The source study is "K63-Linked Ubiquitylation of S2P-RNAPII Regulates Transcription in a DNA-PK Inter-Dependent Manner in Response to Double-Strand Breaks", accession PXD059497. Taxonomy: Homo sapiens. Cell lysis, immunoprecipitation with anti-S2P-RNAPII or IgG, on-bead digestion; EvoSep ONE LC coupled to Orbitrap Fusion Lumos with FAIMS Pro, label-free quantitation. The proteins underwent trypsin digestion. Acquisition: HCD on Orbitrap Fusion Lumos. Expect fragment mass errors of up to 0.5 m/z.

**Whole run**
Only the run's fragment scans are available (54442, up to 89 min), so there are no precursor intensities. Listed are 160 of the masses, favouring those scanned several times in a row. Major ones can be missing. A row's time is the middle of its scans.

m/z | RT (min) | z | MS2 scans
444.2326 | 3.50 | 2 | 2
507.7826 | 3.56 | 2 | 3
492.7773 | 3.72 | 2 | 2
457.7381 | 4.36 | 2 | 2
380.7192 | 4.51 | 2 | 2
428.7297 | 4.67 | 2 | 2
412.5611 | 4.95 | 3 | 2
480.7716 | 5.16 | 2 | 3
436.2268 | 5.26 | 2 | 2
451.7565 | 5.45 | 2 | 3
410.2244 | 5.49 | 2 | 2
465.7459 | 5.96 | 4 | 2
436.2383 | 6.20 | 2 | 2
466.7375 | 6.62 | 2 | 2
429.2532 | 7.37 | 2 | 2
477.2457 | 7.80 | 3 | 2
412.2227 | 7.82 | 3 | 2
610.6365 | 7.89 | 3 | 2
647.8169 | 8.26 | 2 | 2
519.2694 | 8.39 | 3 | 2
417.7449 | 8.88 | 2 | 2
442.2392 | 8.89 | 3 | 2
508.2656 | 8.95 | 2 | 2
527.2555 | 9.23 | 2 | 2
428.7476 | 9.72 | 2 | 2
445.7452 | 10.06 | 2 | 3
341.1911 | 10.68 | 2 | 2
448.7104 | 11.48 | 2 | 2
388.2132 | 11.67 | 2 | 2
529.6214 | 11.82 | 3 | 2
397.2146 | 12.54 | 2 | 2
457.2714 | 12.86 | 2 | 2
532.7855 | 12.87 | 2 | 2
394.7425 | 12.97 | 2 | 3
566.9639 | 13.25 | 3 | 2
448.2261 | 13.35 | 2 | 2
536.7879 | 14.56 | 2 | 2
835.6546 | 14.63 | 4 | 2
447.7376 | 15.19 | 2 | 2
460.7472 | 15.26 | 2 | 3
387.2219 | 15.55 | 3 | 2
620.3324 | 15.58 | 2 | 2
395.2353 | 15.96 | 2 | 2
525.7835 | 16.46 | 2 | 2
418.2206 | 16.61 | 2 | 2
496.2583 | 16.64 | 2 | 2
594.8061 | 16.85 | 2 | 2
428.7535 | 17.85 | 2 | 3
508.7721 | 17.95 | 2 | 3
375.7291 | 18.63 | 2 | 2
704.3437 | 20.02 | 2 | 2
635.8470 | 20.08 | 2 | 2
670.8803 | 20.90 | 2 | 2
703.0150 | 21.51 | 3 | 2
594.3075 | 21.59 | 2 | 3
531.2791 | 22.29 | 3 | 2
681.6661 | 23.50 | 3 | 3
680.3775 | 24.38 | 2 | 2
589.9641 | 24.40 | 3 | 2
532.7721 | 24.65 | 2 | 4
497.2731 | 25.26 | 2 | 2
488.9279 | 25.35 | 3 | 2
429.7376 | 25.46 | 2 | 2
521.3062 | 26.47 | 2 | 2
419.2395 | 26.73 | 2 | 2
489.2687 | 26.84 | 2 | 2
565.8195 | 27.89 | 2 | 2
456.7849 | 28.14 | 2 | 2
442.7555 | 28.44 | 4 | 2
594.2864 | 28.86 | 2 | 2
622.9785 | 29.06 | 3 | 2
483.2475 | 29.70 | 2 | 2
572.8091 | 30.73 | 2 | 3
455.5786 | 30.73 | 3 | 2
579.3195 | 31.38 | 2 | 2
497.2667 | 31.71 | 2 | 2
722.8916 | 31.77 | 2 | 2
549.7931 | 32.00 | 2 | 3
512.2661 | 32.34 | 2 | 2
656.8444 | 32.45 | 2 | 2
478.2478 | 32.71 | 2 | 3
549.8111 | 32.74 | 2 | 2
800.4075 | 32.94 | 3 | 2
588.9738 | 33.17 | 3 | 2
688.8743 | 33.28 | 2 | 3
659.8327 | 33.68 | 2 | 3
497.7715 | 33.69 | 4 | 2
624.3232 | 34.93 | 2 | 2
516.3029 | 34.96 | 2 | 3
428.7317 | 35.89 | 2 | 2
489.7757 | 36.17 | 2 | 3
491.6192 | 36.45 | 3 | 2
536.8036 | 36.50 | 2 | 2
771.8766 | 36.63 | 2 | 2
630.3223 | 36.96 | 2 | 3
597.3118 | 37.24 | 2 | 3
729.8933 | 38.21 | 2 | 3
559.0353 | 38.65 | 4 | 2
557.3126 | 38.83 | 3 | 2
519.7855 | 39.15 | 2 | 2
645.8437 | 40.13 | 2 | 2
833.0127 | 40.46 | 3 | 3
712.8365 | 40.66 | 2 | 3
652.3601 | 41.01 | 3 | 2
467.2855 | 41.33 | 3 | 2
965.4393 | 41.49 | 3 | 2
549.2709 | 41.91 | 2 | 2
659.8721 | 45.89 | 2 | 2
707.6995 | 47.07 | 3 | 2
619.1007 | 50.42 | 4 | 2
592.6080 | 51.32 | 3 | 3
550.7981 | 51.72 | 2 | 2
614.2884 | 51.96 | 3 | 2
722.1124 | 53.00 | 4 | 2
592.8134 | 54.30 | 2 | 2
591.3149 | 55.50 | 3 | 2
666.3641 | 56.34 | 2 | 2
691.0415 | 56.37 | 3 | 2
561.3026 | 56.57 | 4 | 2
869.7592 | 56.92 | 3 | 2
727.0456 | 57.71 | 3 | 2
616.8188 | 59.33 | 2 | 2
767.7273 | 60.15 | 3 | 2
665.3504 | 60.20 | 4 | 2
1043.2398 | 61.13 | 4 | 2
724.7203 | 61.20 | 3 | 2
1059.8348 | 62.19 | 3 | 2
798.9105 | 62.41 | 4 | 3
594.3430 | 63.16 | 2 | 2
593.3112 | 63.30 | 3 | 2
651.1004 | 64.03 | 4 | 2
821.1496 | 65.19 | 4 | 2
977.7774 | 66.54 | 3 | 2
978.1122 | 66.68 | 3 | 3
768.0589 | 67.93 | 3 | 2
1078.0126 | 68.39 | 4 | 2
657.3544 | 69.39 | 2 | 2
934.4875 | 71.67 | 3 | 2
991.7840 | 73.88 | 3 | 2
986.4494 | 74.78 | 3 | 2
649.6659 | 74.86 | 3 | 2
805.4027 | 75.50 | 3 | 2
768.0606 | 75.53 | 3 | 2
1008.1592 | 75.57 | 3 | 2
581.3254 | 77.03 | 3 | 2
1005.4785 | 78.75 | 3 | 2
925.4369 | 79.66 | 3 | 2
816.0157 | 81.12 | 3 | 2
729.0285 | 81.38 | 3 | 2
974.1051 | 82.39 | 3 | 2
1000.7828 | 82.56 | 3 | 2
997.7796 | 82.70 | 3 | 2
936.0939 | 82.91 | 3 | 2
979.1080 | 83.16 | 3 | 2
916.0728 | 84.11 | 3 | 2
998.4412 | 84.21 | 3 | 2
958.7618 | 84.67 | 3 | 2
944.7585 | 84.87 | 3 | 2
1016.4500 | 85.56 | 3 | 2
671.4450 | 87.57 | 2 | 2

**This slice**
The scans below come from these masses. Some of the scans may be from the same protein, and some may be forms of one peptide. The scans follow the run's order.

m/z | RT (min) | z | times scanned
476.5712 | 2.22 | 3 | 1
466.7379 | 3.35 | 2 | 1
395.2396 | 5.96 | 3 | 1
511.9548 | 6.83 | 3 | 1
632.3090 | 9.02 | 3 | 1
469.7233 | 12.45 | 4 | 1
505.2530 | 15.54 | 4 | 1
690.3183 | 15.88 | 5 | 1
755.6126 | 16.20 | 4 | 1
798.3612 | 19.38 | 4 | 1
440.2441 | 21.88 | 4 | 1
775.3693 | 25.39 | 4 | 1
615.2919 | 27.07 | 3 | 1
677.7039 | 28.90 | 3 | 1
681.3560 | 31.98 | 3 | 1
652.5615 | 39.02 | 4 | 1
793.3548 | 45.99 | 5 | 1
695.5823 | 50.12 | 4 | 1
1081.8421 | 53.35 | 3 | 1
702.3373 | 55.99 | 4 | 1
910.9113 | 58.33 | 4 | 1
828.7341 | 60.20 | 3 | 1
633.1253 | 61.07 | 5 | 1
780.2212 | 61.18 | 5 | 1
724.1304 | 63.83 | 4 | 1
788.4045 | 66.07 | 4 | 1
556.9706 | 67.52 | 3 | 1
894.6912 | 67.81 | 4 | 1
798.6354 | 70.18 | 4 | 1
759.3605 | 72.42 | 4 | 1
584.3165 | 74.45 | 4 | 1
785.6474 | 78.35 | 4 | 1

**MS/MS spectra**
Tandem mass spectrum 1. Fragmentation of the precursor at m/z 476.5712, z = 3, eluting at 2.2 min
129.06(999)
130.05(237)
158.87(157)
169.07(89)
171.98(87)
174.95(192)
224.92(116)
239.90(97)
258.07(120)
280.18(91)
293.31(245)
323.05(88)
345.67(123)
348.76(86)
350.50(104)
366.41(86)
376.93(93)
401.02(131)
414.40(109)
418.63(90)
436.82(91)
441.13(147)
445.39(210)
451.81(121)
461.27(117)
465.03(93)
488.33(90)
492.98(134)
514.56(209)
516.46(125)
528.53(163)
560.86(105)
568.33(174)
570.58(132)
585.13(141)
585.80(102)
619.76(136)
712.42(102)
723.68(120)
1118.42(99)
Sequence: ADAGKDGNNPAKNR
Assignment confidence: 0.99
What each peak is: 158.87 -> a2, 174.95 -> y1, 239.90 -> b3-18, 258.07 -> b3, 293.31 -> y5^2+, 418.63 -> b13^3+, 488.33 -> y4, 492.98 -> y9^2+, 570.58 -> b12^2+, 585.13 -> y5, 585.80 -> y11^2+

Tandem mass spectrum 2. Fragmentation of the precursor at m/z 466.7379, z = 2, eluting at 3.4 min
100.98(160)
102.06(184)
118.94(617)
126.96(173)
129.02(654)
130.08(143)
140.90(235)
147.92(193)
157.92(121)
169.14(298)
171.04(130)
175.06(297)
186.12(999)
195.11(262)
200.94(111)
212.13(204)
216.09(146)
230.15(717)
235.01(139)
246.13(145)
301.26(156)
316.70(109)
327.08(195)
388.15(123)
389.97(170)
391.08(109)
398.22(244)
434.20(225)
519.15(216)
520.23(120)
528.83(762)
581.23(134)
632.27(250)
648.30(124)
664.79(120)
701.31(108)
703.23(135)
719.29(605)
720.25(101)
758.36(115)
Sequence: TQAPTKASE
Assignment confidence: 0.90
What each peak is: 147.92 -> y1, 212.13 -> b2-18, 230.15 -> b2, 235.01 -> y2, 301.26 -> b3, 316.70 -> y6^2+, 398.22 -> b4, 434.20 -> y4, 632.27 -> y6, 703.23 -> y7

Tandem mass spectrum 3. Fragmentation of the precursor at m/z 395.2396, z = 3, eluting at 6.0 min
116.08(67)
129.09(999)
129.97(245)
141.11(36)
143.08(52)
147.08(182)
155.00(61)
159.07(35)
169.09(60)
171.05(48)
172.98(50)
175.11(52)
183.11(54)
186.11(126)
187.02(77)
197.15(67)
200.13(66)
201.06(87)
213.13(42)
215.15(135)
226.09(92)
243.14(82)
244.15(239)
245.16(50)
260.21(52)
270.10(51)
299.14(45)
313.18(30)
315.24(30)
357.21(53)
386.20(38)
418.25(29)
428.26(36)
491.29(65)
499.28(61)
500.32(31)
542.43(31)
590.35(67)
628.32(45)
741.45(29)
Sequence: AKLEAEGKIPK
Assignment confidence: 0.90
Other contenders: KEVKKETPPK - 0.10
More than one peptide fits the precursor and some of the fragments.
What each peak is (best match): 129.09 -> y1-18, 147.08 -> y1, 183.11 -> b2-17, 200.13 -> b2, 226.09 -> y2-18, 243.14 -> y4^2+, 244.15 -> y2, 313.18 -> b3, 357.21 -> y3, 542.43 -> y5

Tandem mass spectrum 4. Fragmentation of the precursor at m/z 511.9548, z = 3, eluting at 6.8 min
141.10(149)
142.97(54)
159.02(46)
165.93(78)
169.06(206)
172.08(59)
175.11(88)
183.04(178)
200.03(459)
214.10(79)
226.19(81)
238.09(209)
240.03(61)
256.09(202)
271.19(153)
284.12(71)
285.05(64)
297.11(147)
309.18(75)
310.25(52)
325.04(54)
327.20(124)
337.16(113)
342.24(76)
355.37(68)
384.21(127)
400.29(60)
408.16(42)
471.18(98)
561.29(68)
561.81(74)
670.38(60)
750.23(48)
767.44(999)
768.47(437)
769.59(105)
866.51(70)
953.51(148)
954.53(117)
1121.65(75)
Sequence: AQAAAPASVPAQAPKR
Assignment confidence: 0.99
What each peak is: 172.08 -> a2, 175.11 -> y1, 183.04 -> b2-17, 200.03 -> b2, 271.19 -> b3, 342.24 -> b4, 384.21 -> b9^2+ or y7^2+, 400.29 -> y3, 471.18 -> y4, 561.81 -> y11^2+, 670.38 -> y6, 767.44 -> y7 or b9, 866.51 -> y8, 953.51 -> y9, 1121.65 -> y11

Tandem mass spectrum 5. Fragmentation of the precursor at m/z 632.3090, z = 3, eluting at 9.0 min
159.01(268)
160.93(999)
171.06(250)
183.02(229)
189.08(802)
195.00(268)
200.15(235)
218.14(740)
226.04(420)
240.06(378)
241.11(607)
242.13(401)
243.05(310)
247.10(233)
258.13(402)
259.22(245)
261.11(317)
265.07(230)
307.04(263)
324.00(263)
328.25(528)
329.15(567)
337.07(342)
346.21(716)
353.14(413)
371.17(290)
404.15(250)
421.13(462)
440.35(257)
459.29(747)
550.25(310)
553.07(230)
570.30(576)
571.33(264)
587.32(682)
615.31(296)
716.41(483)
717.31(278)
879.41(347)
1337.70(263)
Sequence: TSNQKAQEEYEQIQAK
Assignment confidence: 0.90
What each peak is: 171.06 -> b2-18, 189.08 -> b2, 200.15 -> y2-18, 218.14 -> y2, 328.25 -> y3-18, 329.15 -> y3-17, 346.21 -> y3, 440.35 -> y7^2+, 459.29 -> y4, 587.32 -> y5, 716.41 -> y6, 717.31 -> y6 M+1, 879.41 -> y7

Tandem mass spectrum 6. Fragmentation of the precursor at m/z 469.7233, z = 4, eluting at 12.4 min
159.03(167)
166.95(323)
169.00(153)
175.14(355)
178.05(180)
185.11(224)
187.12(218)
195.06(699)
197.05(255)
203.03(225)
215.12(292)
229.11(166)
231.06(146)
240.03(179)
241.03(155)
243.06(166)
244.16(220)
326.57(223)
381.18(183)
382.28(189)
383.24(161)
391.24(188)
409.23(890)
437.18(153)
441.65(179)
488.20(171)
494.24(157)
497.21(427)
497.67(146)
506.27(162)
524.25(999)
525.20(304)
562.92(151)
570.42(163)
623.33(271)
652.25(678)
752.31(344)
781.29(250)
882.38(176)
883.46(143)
Sequence: LGHGEEELETEKDFSR
Assignment confidence: 0.99
What each peak is: 175.14 -> y1, 244.16 -> y2-18, 391.24 -> y3-18 or y6^2+, 409.23 -> y3, 494.24 -> b5, 506.27 -> y8^2+ or y4-18, 524.25 -> y4, 525.20 -> y4 M+1, 562.92 -> y9^2+, 623.33 -> b6, 652.25 -> y5, 752.31 -> b7, 781.29 -> y6, 882.38 -> y7

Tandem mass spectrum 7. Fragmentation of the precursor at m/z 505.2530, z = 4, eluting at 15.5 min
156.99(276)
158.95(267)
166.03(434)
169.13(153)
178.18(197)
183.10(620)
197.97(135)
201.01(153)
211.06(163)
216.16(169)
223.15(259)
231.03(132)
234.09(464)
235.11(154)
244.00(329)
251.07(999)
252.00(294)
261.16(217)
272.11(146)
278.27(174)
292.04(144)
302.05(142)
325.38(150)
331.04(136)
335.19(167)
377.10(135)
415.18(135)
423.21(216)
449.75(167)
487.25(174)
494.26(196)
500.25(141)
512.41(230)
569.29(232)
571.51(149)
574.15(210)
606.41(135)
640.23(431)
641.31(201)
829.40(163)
Sequence: LHPASGADSKDWLAGPHMK
Assignment confidence: 0.90
What each peak is: 158.95 -> imm(W), 223.15 -> a2, 251.07 -> b2, 261.16 -> y2-17, 278.27 -> y2, 415.18 -> y3, 494.26 -> y4-18, 512.41 -> y4, 569.29 -> y5, 640.23 -> y6, 641.31 -> y6 M+1

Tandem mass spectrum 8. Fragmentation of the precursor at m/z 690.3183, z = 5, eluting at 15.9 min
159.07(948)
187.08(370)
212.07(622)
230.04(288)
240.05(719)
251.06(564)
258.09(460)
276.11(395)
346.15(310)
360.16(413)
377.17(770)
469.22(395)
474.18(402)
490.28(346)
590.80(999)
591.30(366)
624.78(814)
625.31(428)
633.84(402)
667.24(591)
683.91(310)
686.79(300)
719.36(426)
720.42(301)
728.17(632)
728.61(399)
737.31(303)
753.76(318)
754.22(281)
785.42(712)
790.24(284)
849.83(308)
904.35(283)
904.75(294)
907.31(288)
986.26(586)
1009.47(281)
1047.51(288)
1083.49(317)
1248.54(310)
Sequence: EKNDIHLDADDPNSADKHRNDC[Carbamidomethyl]PNWITEK
Assignment confidence: 0.99
What each peak is: 159.07 -> imm(W), 230.04 -> a2, 240.05 -> b2-18, 258.09 -> b2, 276.11 -> y2, 377.17 -> y3, 469.22 -> b4-18, 490.28 -> y4, 633.84 -> b11^2+, 686.79 -> precursor-18^5+, 728.17 -> y18^3+, 737.31 -> b6, 785.42 -> y12^2+, 790.24 -> y6, 904.75 -> y23^3+, 907.31 -> y14^2+, 986.26 -> y16^2+, 1047.51 -> y8, 1248.54 -> b11-18

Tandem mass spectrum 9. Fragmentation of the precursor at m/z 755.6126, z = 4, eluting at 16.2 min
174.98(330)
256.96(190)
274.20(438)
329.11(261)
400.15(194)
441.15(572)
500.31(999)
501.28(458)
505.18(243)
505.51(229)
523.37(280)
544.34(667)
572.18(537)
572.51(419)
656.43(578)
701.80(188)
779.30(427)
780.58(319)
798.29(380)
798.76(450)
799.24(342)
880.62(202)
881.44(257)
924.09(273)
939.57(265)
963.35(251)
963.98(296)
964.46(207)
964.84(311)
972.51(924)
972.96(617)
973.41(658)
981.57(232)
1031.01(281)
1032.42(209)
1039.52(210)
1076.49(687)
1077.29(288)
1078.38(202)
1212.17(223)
Sequence: RGDGSVPEYDPSSDRHGPATGPQGVPEVR
Assignment confidence: 0.99
What each peak is: 174.98 -> y1, 274.20 -> y2, 329.11 -> b3, 400.15 -> b8^2+, 500.31 -> y4, 572.18 -> b6, 656.43 -> y6, 701.80 -> y14^2+, 779.30 -> y15^2+, 798.29 -> b8, 880.62 -> y17^2+, 881.44 -> y8, 924.09 -> y18^2+, 972.51 -> y19^2+, 1032.42 -> b20-18^2+, 1039.52 -> y10, 1076.49 -> b10

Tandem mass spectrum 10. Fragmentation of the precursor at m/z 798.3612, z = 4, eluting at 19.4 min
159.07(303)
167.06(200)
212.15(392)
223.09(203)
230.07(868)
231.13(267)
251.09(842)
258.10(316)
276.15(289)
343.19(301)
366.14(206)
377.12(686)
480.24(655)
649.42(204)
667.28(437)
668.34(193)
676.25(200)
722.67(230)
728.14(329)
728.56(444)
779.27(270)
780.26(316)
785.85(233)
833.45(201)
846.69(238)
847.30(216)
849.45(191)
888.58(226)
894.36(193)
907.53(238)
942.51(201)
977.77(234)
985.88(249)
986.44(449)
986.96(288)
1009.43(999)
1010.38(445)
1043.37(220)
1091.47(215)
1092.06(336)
Against scan 8, this peptide measures about 257.14 Da lighter. The peaks in common include that scan's y2, y3, y12^2+, y16^2+ and y18^3+. Moved by the same mass: scan 8's b6 to 480.24 (b4 here).
Sequence: NDIHLDADDPNSADKHRNDC[Carbamidomethyl]PNWITEK
Assignment confidence: 0.99
What each peak is: 159.07 -> imm(W), 230.07 -> b2, 276.15 -> y2, 343.19 -> b3, 377.12 -> y3, 480.24 -> b4, 676.25 -> y5, 728.14 -> y18^3+, 779.27 -> b7, 785.85 -> y12^2+, 849.45 -> y13^2+, 894.36 -> b8, 942.51 -> y15^2+, 986.44 -> y16^2+, 1009.43 -> b9, 1010.38 -> b9 M+1, 1043.37 -> y17^2+, 1091.47 -> y18^2+

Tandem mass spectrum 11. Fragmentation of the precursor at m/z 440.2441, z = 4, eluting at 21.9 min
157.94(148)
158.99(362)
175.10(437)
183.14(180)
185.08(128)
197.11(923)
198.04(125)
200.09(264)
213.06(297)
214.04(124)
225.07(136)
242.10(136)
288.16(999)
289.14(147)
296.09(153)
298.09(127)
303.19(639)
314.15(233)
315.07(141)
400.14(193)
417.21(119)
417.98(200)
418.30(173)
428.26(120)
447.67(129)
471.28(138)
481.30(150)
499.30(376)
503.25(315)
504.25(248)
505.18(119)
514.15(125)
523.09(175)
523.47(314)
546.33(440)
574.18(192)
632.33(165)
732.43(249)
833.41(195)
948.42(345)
Sequence: KLGTVITPDTWKDGAR
Assignment confidence: 0.99
What each peak is: 158.99 -> imm(W), 175.10 -> y1, 225.07 -> b2-17, 242.10 -> b2, 303.19 -> y3, 400.14 -> b4 or y4-18, 417.21 -> y7^2+, 418.30 -> y4, 447.67 -> b12^3+ or y12-18^3+, 471.28 -> a5, 481.30 -> b5-18, 499.30 -> b5, 514.15 -> b10^2+ or y9-18^2+, 523.47 -> y9^2+, 546.33 -> y5, 574.18 -> y10^2+, 732.43 -> y6, 833.41 -> y7, 948.42 -> y8

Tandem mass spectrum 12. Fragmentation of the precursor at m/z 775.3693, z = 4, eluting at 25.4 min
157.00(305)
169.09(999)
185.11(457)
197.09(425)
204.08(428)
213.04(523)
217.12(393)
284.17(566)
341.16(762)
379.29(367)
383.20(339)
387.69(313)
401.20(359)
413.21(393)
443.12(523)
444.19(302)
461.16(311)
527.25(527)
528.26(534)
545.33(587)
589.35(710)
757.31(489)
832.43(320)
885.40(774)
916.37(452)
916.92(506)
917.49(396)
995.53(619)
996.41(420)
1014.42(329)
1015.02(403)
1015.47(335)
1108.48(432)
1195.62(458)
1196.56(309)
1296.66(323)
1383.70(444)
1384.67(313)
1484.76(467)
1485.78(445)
Sequence: SGKQGSPDQVSPVSEMTSTSLYQDKQEGK
Assignment confidence: 0.99
What each peak is: 204.08 -> y2, 379.29 -> b8^2+, 383.20 -> b4-18, 401.20 -> b4, 461.16 -> y4, 528.26 -> b6-17, 545.33 -> b6, 589.35 -> y5, 757.31 -> b8, 832.43 -> y7, 885.40 -> b9, 916.92 -> y16^2+, 995.53 -> y8, 996.41 -> y8 M+1, 1014.42 -> y18^2+, 1108.48 -> y9, 1195.62 -> y10, 1196.56 -> y10 M+1, 1296.66 -> y11, 1383.70 -> y12, 1384.67 -> y12 M+1, 1484.76 -> y13, 1485.78 -> y13 M+1

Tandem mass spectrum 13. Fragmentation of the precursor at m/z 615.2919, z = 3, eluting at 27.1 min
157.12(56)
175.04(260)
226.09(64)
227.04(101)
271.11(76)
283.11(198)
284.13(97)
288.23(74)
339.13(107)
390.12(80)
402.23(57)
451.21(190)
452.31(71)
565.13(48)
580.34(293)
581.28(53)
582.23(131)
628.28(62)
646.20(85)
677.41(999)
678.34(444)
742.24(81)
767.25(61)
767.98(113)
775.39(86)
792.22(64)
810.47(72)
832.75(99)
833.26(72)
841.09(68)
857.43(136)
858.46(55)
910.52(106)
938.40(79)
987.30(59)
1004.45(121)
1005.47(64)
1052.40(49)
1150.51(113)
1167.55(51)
Sequence: YFDRINENDPEYIR
Assignment confidence: 0.99
What each peak is: 157.12 -> y1-18, 175.04 -> y1, 226.09 -> y3^2+, 271.11 -> y2-17, 283.11 -> a2, 288.23 -> y2, 339.13 -> y5^2+ or b5-18^2+, 451.21 -> y3, 452.31 -> y3 M+1, 565.13 -> b4-17, 580.34 -> y4, 581.28 -> y4 M+1, 582.23 -> b4, 677.41 -> y5, 678.34 -> y5 M+1, 767.25 -> y12^2+, 775.39 -> y6-17, 841.09 -> y13^2+, 938.40 -> b7, 1052.40 -> b8, 1150.51 -> b9-17, 1167.55 -> b9

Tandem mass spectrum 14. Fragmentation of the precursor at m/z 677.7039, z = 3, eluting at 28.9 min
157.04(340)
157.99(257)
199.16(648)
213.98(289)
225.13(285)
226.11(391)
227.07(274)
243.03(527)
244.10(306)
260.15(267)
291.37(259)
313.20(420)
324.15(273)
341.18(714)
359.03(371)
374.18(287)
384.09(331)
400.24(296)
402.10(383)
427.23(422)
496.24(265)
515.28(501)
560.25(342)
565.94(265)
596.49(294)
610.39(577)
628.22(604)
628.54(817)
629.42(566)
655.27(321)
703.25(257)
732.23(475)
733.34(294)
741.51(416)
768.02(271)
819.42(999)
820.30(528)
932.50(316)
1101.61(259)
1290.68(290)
Sequence: SDKAILLENDLSTENKLK
Assignment confidence: 0.90
What each peak is: 260.15 -> y2, 313.20 -> b3-18, 374.18 -> a4, 384.09 -> b4-18, 402.10 -> b4, 515.28 -> b5, 610.39 -> y16^3+ or b6-18, 628.54 -> b6, 732.23 -> y6, 733.34 -> y6 M+1, 741.51 -> b7, 819.42 -> y7, 820.30 -> y7 M+1, 932.50 -> y8, 1290.68 -> y11

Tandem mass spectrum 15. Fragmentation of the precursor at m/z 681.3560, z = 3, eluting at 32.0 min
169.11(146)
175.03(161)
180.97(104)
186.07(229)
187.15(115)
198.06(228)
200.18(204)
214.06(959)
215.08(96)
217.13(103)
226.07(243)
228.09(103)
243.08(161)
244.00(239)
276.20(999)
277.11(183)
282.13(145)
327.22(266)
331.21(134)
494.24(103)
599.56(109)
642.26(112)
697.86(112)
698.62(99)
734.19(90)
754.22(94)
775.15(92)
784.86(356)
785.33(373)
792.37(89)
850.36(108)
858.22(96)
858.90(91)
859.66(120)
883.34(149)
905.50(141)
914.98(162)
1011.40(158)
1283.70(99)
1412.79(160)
Sequence: VNIFGVESGKKEYSLDTR
Assignment confidence: 0.99
What each peak is: 175.03 -> y1, 186.07 -> a2, 214.06 -> b2, 276.20 -> y2, 327.22 -> b3, 642.26 -> y11^2+, 697.86 -> y12-18^2+, 754.22 -> y6, 785.33 -> y14^2+, 858.22 -> y15^2+, 883.34 -> y7, 914.98 -> y16^2+, 1011.40 -> y8, 1283.70 -> y11, 1412.79 -> y12

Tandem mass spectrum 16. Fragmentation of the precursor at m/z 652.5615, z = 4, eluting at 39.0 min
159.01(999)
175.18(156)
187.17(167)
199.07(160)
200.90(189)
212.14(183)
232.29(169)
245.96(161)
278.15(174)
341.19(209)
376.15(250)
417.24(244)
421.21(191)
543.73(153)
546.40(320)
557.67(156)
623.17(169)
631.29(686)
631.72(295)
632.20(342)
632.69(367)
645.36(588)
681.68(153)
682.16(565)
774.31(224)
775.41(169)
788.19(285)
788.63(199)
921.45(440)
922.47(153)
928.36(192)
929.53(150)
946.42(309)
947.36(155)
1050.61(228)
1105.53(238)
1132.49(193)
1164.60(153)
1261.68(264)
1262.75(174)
Sequence: C[Carbamidomethyl]IRNEDGTWLTPNEFEVEGKGR
Assignment confidence: 0.99
What each peak is: 159.01 -> imm(W), 175.18 -> y1, 232.29 -> y2, 417.24 -> y4, 421.21 -> y11^3+, 546.40 -> y5, 631.29 -> y11^2+, 645.36 -> y6, 682.16 -> y12^2+, 774.31 -> y7, 921.45 -> y8, 922.47 -> y8 M+1, 928.36 -> b8-18, 946.42 -> b8, 947.36 -> b8 M+1, 1050.61 -> y9, 1132.49 -> b9, 1164.60 -> y10, 1261.68 -> y11, 1262.75 -> y11 M+1

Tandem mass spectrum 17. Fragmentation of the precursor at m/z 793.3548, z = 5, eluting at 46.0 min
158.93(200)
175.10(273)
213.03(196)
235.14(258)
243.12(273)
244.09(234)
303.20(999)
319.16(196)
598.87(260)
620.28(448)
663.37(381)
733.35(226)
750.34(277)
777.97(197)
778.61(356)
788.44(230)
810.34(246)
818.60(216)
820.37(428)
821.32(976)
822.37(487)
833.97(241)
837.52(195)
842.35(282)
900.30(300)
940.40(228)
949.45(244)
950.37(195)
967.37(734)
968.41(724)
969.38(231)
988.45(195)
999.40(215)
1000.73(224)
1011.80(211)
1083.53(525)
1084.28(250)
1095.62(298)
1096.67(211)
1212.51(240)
Sequence: VYREDSAFDEYC[Carbamidomethyl]NKNQFLENEDTKFSLSDDQR
Assignment confidence: 0.99
What each peak is: 175.10 -> y1, 235.14 -> a2, 303.20 -> y2, 598.87 -> y10^2+, 620.28 -> y5, 663.37 -> b5, 733.35 -> y6, 750.34 -> b6, 777.97 -> y13^2+, 810.34 -> y20^3+, 820.37 -> y7, 821.32 -> b7, 822.37 -> b7 M+1, 940.40 -> a8, 949.45 -> y8-18, 967.37 -> y8, 999.40 -> y24^3+ or b24^3+, 1083.53 -> b9, 1084.28 -> b17^2+, 1095.62 -> y9, 1096.67 -> y9 M+1, 1212.51 -> b10

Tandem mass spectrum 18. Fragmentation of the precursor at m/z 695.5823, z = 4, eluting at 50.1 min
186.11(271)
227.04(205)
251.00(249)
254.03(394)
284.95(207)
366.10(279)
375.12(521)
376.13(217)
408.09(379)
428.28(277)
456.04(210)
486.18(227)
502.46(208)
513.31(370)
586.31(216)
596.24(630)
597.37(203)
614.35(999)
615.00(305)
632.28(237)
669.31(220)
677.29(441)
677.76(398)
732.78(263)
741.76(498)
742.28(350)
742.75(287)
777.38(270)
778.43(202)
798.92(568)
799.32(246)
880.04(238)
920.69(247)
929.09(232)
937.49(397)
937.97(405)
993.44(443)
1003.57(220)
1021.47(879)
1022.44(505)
Sequence: NRGQGTYEDYLEGFRVFDKEGNGK
Assignment confidence: 0.99
What each peak is: 186.11 -> y2-18, 375.12 -> y4, 428.28 -> a4, 486.18 -> y5-18, 513.31 -> b5, 586.31 -> a6, 614.35 -> b6, 632.28 -> y6, 677.29 -> y12^2+, 741.76 -> y13^2+, 777.38 -> b7, 880.04 -> y15^2+, 937.49 -> y16^2+, 993.44 -> y9, 1021.47 -> b9, 1022.44 -> b9 M+1

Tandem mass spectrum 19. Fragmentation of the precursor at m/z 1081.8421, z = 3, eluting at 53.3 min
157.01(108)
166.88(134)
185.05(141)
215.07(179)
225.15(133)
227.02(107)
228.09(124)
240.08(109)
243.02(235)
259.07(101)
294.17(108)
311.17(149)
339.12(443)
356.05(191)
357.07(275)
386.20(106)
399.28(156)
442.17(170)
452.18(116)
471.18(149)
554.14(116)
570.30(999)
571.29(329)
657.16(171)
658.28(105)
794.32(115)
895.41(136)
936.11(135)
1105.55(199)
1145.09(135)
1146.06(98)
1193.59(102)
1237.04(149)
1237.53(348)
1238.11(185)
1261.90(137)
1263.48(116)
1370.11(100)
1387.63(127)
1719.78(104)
Sequence: ELGGLEGDPSPEEDEGIQKASPLTHSPPDEL
Assignment confidence: 0.90
What each peak is: 215.07 -> a2, 225.15 -> b2-18, 243.02 -> b2, 339.12 -> b4-18, 357.07 -> b4, 386.20 -> b8^2+, 442.17 -> a5, 452.18 -> b5-18, 570.30 -> y5, 571.29 -> y5 M+1, 657.16 -> y6, 794.32 -> y7, 895.41 -> y8, 1105.55 -> y10, 1145.09 -> y21^2+, 1237.53 -> y23^2+, 1263.48 -> y12, 1387.63 -> y26^2+

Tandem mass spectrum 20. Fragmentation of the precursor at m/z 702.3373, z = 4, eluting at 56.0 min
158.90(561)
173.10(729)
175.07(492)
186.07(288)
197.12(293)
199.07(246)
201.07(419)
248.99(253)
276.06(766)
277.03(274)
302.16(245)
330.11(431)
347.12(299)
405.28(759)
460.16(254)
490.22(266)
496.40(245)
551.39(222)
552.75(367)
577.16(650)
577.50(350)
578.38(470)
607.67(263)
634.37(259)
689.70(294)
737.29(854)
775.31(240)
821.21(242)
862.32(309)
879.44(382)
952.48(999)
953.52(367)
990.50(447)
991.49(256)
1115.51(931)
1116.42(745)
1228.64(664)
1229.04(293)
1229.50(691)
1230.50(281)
Sequence: EAFQLFDRTGDGKILYSQC[Carbamidomethyl]GDVMR
Assignment confidence: 0.90
What each peak is: 173.10 -> a2, 175.07 -> y1, 201.07 -> b2, 330.11 -> b3-18, 405.28 -> y3, 577.16 -> y5, 737.29 -> y6, 952.48 -> y8, 953.52 -> y8 M+1, 990.50 -> b8-17, 991.49 -> b8-17 M+1, 1115.51 -> y9, 1116.42 -> y9 M+1, 1228.64 -> y10

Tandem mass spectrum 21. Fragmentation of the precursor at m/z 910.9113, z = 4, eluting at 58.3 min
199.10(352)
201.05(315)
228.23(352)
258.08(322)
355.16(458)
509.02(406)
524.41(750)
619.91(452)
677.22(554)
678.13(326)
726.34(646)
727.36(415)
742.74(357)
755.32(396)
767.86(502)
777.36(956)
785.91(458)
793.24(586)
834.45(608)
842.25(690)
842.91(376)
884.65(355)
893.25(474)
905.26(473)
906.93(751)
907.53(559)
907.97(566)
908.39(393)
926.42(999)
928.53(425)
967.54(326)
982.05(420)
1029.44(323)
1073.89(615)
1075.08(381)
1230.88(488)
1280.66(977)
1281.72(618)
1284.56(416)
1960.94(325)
Sequence: TPVQDHRSEQSSMSIEFGQESPEQSLAMDFSR
Assignment confidence: 0.90
What each peak is: 199.10 -> b2, 524.41 -> y4, 726.34 -> y6, 785.91 -> b14^2+, 834.45 -> b7, 906.93 -> b16^2+, 926.42 -> y8, 1280.66 -> y11, 1281.72 -> y11 M+1

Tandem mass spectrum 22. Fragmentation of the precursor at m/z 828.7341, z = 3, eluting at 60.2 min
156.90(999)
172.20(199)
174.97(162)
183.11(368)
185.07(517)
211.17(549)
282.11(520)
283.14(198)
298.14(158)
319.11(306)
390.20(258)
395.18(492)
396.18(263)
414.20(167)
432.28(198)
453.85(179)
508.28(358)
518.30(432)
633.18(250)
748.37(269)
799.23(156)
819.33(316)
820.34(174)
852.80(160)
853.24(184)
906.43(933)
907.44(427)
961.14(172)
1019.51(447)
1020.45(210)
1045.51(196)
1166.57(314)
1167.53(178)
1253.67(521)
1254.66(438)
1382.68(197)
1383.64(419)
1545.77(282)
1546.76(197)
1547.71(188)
Sequence: SPPLIGSESAYESFLSADDKASGR
Assignment confidence: 0.99
What each peak is: 174.97 -> y1, 185.07 -> b2, 282.11 -> b3, 319.11 -> y3, 390.20 -> y4, 395.18 -> b4, 453.85 -> y9^2+, 508.28 -> b5, 518.30 -> y5, 633.18 -> y6, 748.37 -> y7, 819.33 -> y8, 820.34 -> y8 M+1, 852.80 -> y16^2+, 906.43 -> y9, 907.44 -> y9 M+1, 1019.51 -> y10, 1020.45 -> y10 M+1, 1045.51 -> y20^2+, 1166.57 -> y11, 1167.53 -> y11 M+1, 1253.67 -> y12, 1254.66 -> y12 M+1, 1382.68 -> y13, 1545.77 -> y14, 1546.76 -> y14 M+1

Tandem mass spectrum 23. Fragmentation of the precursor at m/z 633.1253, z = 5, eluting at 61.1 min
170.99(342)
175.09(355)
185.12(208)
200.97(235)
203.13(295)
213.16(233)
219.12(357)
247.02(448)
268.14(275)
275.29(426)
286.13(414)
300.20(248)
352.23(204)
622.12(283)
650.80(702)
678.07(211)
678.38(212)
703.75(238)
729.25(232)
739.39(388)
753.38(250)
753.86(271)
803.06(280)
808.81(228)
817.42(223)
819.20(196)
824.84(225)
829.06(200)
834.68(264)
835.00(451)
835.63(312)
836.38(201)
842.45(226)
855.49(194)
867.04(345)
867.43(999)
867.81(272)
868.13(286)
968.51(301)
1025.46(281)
Sequence: no reliable match

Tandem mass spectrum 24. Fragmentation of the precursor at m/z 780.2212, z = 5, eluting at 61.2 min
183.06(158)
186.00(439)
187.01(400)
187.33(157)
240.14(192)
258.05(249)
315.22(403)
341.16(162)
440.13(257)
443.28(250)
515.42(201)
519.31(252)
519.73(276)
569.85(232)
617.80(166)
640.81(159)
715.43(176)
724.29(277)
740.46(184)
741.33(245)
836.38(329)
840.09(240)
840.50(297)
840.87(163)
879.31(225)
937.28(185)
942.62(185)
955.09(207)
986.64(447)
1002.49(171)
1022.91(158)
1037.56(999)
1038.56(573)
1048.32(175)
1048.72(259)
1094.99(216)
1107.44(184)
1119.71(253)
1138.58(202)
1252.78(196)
Sequence: AGGEAGVTLGQPHLSRQDLTTLDVTKLTPLSHEVISR
Assignment confidence: 0.90
What each peak is: 186.00 -> b3, 315.22 -> b4, 443.28 -> b6, 519.31 -> y9^2+, 569.85 -> y10^2+, 740.46 -> y6, 840.50 -> b25^3+, 955.09 -> y17^2+, 1037.56 -> y9, 1119.71 -> y20^2+, 1138.58 -> y10, 1252.78 -> y22-18^2+

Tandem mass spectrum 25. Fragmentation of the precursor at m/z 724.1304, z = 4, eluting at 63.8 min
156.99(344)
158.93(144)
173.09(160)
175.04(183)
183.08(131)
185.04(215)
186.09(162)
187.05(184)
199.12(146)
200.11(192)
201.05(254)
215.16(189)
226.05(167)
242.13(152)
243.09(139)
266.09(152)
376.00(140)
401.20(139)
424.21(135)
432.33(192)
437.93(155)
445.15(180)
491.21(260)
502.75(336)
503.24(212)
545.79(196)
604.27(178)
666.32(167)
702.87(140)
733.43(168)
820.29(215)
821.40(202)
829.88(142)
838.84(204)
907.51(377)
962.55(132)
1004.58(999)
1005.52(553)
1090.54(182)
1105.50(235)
Sequence: HKVGQDLLAQLEAANSLTPSSELTSQR
Assignment confidence: 0.99
What each peak is: 156.99 -> y1-18, 175.04 -> y1, 183.08 -> b3^2+, 266.09 -> b2, 491.21 -> y4, 502.75 -> y9^2+, 545.79 -> b10^2+, 604.27 -> y5, 702.87 -> b13^2+, 733.43 -> y6, 820.29 -> y7, 838.84 -> b16^2+, 907.51 -> y8, 962.55 -> b9, 1004.58 -> y9, 1005.52 -> y9 M+1, 1090.54 -> b10, 1105.50 -> y10

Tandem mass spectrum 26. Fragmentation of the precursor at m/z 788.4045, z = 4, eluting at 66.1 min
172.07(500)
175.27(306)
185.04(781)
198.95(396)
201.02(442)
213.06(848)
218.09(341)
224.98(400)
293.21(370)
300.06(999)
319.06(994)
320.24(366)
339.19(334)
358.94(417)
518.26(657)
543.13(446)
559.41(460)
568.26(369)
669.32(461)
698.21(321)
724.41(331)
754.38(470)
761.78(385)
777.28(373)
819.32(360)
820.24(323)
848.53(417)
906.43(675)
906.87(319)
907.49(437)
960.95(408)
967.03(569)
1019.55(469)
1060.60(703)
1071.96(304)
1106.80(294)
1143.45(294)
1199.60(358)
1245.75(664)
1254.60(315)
Sequence: not identified

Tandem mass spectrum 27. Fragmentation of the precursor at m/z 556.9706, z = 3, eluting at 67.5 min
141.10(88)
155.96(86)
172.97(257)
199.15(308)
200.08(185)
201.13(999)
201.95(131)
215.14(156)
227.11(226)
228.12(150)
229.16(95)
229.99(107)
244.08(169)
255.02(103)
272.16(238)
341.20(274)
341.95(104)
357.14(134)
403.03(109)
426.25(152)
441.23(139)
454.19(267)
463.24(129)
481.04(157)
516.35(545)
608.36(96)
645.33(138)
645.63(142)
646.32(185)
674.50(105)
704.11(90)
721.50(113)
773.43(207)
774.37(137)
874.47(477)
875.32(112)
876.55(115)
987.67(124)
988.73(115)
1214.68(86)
Sequence: DLPENLLTKELMPR
Assignment confidence: 0.99
What each peak is: 201.13 -> a2, 272.16 -> y2, 481.04 -> y12^3+, 516.35 -> y4, 645.33 -> y5, 773.43 -> y6, 874.47 -> y7, 875.32 -> y7 M+1, 987.67 -> y8, 1214.68 -> y10

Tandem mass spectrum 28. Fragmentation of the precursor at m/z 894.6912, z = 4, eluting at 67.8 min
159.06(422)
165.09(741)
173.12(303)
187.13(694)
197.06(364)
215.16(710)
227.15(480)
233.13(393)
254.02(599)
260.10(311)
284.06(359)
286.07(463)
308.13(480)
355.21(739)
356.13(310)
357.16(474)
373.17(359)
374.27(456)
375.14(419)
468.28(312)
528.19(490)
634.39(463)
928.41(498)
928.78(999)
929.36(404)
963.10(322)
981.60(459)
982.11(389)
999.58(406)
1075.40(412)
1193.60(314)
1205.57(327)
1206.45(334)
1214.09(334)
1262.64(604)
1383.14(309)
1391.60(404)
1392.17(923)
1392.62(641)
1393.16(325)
Sequence: ASLTLFC[Carbamidomethyl]PEEGDWKNSNLDRHNLQDFINIK selected as M+1
Assignment confidence: 0.90
What each peak is: 260.10 -> y2, 355.21 -> b4-18, 373.17 -> b4, 374.27 -> y3, 468.28 -> b5-18, 634.39 -> y5, 928.41 -> y23^3+, 981.60 -> y24^3+ or b25^3+, 1205.57 -> b11, 1214.09 -> y20^2+, 1392.17 -> y23^2+

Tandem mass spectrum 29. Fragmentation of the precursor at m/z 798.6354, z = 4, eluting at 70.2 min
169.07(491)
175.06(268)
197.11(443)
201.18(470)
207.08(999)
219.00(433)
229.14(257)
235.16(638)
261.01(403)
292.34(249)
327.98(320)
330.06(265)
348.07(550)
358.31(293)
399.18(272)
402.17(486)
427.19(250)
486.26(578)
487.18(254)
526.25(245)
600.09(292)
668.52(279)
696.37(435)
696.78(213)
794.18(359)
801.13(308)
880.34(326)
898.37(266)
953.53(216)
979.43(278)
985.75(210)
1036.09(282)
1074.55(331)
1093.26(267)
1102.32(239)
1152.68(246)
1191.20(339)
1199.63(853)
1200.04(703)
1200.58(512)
Sequence: SFISMEVPVMVVNGKDDMHDVEDELAKR selected as M+1
Assignment confidence: 0.70
Other contenders: SFISMEVPVMVVN[Deamidated]GKDDMHDVEDELAKR - 0.20
A deamidated peptide is hard to tell from a heavier isotope of the unmodified one.
What each peak is (best match): 175.06 -> y1, 207.08 -> a2, 235.16 -> b2, 330.06 -> b3-18, 348.07 -> b3, 985.75 -> y17^2+, 1074.55 -> y9

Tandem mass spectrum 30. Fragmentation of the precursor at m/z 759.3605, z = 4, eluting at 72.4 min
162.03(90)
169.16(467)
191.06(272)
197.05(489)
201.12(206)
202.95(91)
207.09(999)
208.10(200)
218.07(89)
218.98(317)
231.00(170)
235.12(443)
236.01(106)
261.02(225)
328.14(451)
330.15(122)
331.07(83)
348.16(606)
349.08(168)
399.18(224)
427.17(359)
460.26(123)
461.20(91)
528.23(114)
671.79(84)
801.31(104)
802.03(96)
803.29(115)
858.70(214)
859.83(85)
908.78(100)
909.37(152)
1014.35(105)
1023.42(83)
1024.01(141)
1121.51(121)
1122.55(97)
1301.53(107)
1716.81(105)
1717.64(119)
Sequence: SFISMEVPVMVVNGKDDMHDVEDELAK
Assignment confidence: 0.90
What each peak is: 201.12 -> y2-17, 207.09 -> a2, 218.07 -> y2, 235.12 -> b2, 330.15 -> b3-18, 348.16 -> b3, 460.26 -> y4, 528.23 -> y9^2+, 801.31 -> y14^2+, 803.29 -> y7, 858.70 -> y15^2+ or b16-18^2+, 1023.42 -> y18^2+, 1121.51 -> b10, 1122.55 -> b10 M+1, 1301.53 -> y11, 1716.81 -> b16-17, 1717.64 -> b16-17 M+1

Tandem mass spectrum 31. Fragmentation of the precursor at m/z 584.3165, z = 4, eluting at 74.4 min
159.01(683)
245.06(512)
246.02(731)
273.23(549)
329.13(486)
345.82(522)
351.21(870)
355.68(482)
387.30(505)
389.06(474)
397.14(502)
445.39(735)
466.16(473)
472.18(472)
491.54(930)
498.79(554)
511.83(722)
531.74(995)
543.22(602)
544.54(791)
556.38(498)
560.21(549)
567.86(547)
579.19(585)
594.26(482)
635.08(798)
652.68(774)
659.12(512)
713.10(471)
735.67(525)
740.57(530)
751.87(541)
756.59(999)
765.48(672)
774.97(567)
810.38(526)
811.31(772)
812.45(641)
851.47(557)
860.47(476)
Sequence: unknown

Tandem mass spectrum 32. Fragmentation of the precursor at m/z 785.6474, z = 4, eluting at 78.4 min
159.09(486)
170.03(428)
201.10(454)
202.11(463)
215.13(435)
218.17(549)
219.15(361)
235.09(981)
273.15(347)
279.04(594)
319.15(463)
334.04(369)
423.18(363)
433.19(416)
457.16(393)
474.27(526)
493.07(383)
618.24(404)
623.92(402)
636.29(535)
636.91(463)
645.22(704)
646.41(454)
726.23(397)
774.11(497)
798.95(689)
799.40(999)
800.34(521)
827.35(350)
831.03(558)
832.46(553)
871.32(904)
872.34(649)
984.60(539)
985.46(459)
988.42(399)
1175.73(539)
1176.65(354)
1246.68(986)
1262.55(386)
Sequence: AAFAHFPELYDFALSNVAEVDTRESLVK
Assignment confidence: 0.90
What each peak is: 493.07 -> b9^2+, 645.22 -> b6, 774.11 -> y14^2+, 832.46 -> y7, 871.32 -> b8, 872.34 -> b8 M+1, 984.60 -> b9, 1175.73 -> y10, 1176.65 -> y10 M+1, 1246.68 -> y11, 1262.55 -> b11

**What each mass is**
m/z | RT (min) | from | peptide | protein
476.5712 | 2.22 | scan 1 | ADAGKDGNNPAKNR | HMGN4
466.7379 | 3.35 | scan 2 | TQAPTKASE | RPL29
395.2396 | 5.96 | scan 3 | AKLEAEGKIPK | -
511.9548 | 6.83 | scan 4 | AQAAAPASVPAQAPKR | RPL29
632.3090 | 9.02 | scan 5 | TSNQKAQEEYEQIQAK | CCDC59
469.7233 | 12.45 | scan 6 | LGHGEEELETEKDFSR | AQR
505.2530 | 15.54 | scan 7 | LHPASGADSKDWLAGPHMK | ANKRD11
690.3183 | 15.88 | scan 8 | EKNDIHLDADDPNSADKHRNDC[Carbamidomethyl]PNWITEK | SCAF11
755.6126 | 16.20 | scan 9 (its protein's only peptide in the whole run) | RGDGSVPEYDPSSDRHGPATGPQGVPEVR | MAGI1 (rests on one peptide)
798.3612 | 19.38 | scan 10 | NDIHLDADDPNSADKHRNDC[Carbamidomethyl]PNWITEK | SCAF11
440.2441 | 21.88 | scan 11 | KLGTVITPDTWKDGAR | CRIPT
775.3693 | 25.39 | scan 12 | SGKQGSPDQVSPVSEMTSTSLYQDKQEGK | MAP1B
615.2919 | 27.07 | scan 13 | YFDRINENDPEYIR | ADD3
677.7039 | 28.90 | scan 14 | SDKAILLENDLSTENKLK | ANKRD11
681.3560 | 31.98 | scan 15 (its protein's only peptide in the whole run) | VNIFGVESGKKEYSLDTR | SKIC8 (rests on one peptide)
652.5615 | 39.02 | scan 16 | C[Carbamidomethyl]IRNEDGTWLTPNEFEVEGKGR | SP110
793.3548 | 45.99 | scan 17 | VYREDSAFDEYC[Carbamidomethyl]NKNQFLENEDTKFSLSDDQR | ANKRD11
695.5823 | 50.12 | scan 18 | NRGQGTYEDYLEGFRVFDKEGNGK | MYL6B
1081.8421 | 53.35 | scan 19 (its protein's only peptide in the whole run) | ELGGLEGDPSPEEDEGIQKASPLTHSPPDEL | CNPY3 (rests on one peptide)
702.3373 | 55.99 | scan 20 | EAFQLFDRTGDGKILYSQC[Carbamidomethyl]GDVMR | -
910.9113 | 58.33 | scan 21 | TPVQDHRSEQSSMSIEFGQESPEQSLAMDFSR | MAP1B
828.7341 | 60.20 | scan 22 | SPPLIGSESAYESFLSADDKASGR | MAP1B
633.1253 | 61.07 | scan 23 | not assigned | -
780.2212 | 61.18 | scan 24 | AGGEAGVTLGQPHLSRQDLTTLDVTKLTPLSHEVISR | EIF2S3 (or a close relative)
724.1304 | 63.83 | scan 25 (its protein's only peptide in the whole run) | HKVGQDLLAQLEAANSLTPSSELTSQR | ZXDA (or a close relative) (rests on one peptide)
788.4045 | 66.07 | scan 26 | not assigned | -
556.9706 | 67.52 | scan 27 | DLPENLLTKELMPR | RALBP1
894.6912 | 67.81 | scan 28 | ASLTLFC[Carbamidomethyl]PEEGDWKNSNLDRHNLQDFINIK selected as M+1 | MAP1B
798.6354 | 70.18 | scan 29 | SFISMEVPVMVVNGKDDMHDVEDELAKR selected as M+1 (uncertain) | ADD3
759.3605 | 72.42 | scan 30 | SFISMEVPVMVVNGKDDMHDVEDELAK | ADD3
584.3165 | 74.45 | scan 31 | not assigned | -
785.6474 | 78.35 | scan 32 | AAFAHFPELYDFALSNVAEVDTRESLVK | AQR

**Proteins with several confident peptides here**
- Scans 2 and 4: 2 peptides of Large ribosomal subunit protein eL29 (RPL29, P47914). These scans cover residues 135-159 of its 159 residues.
- Scans 6 and 32: 2 peptides of RNA helicase aquarius (AQR, O60306). These scans cover residues 340-367 and 879-894 of its 1485 residues.
- Scans 7, 14 and 17: 3 peptides of Ankyrin repeat domain-containing protein 11 (ANKRD11, Q6UB99). These scans cover residues 668-685, 807-838 and 1668-1686 of its 2663 residues.
- Scans 8 and 10: 2 peptides of Protein SCAF11 (SCAF11, Q99590). These scans cover residues 999-1027 of its 1463 residues.
- Scans 12, 21, 22 and 28: 4 peptides of Microtubule-associated protein 1B (MAP1B, P46821). These scans cover residues 184-213, 1400-1423, 1433-1461 and 1633-1664 of its 2468 residues.
- Scans 13, 29 and 30: 3 peptides of Gamma-adducin (ADD3, Q9UEY8). These scans cover residues 24-37 and 618-645 of its 706 residues.